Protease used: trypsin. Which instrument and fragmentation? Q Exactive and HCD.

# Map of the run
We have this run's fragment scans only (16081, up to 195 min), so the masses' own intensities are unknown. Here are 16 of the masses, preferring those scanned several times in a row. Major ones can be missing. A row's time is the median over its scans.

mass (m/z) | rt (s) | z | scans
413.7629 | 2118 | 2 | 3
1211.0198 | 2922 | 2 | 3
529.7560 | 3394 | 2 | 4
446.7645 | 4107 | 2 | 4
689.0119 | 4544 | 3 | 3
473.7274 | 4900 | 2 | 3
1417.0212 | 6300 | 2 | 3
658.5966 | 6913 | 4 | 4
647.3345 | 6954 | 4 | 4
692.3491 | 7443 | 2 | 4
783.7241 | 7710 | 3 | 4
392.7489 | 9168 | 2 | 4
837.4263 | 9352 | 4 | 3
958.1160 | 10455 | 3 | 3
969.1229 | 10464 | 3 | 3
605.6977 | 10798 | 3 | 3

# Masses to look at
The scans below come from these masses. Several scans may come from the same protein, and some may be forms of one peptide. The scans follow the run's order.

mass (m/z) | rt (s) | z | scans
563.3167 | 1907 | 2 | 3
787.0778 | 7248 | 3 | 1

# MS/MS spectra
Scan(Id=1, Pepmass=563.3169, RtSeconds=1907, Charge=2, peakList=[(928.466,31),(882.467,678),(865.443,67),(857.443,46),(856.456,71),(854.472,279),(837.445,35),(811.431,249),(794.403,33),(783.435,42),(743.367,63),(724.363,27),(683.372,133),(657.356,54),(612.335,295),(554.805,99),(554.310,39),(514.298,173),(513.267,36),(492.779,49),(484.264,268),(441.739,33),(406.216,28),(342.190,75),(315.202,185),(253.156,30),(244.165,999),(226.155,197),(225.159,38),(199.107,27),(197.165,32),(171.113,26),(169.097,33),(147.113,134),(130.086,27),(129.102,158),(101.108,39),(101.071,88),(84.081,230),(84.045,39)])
Possible sequences:
* VSQKENVPPK (prob. 0.70)
* VSQKENPVPK (prob. 0.15)
* RGGRANQAPAK (prob. 0.05)
Peak identities under the best match: {"immonium E-H2O": 84.045, "immonium K-NH3": 84.081, "immonium Q": 101.071, "immonium K": 101.108, "y1-H2O": 129.102, "y1-NH3": 130.086, "y1": 147.113, "b2-H2O": 169.097, "y2-H2O": 226.155, "y2": 244.165, "y6++": 342.190, "b8++": 441.739, "p-NH3++": 554.805, "y6": 683.372, "a8": 854.472, "b8-NH3": 865.443, "b8": 882.467}

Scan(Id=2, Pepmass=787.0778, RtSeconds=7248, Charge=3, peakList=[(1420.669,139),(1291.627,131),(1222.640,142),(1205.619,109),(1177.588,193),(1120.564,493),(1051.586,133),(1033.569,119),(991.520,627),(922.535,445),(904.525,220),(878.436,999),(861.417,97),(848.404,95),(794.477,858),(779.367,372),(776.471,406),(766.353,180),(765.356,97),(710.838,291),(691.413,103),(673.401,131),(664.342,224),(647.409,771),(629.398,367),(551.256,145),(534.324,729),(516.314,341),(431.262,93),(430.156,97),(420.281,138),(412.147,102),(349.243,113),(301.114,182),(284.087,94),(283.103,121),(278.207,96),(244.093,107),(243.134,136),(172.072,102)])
Possible sequences:
* WISIM[+15.9949]TERSVPHLQ[+0.9840]KVFDR (prob. 0.50)
* another sequence or form (prob. 0.50)
Peak identities: {"b14++": 848.404, "b9": 1120.564, "y10-NH3": 1222.640}

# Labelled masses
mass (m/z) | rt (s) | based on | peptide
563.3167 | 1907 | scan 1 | VSQKENVPPK (uncertain)
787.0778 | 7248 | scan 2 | WISIM[+15.9949]TERSVPHLQ[+0.9840]KVFDR (uncertain)